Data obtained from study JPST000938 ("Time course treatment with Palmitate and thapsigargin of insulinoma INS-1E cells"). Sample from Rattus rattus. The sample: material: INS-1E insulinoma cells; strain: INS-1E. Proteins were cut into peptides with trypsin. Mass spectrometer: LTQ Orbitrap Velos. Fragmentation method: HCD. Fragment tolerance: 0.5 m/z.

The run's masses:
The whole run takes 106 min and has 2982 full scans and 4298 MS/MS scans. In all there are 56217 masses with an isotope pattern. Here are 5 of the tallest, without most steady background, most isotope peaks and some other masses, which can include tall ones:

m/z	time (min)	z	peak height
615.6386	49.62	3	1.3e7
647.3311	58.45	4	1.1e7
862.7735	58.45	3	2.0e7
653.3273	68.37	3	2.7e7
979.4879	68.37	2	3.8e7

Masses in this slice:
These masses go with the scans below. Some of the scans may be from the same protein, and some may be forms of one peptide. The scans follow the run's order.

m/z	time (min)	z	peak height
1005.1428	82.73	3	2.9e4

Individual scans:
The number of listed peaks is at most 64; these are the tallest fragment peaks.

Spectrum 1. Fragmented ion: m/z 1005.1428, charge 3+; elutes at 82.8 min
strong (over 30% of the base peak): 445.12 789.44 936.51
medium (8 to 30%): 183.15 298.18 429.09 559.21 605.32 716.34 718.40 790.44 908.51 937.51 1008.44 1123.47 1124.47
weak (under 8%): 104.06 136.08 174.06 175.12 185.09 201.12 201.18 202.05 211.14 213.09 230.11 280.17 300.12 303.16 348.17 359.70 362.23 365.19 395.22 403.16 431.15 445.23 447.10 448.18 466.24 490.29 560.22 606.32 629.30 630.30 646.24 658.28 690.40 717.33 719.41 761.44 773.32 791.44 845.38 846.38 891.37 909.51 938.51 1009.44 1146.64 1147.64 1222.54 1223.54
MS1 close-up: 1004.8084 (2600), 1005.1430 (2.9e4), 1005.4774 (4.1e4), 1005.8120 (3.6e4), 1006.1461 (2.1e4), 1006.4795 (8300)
Candidate: unassigned

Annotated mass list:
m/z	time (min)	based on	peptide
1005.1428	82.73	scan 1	unknown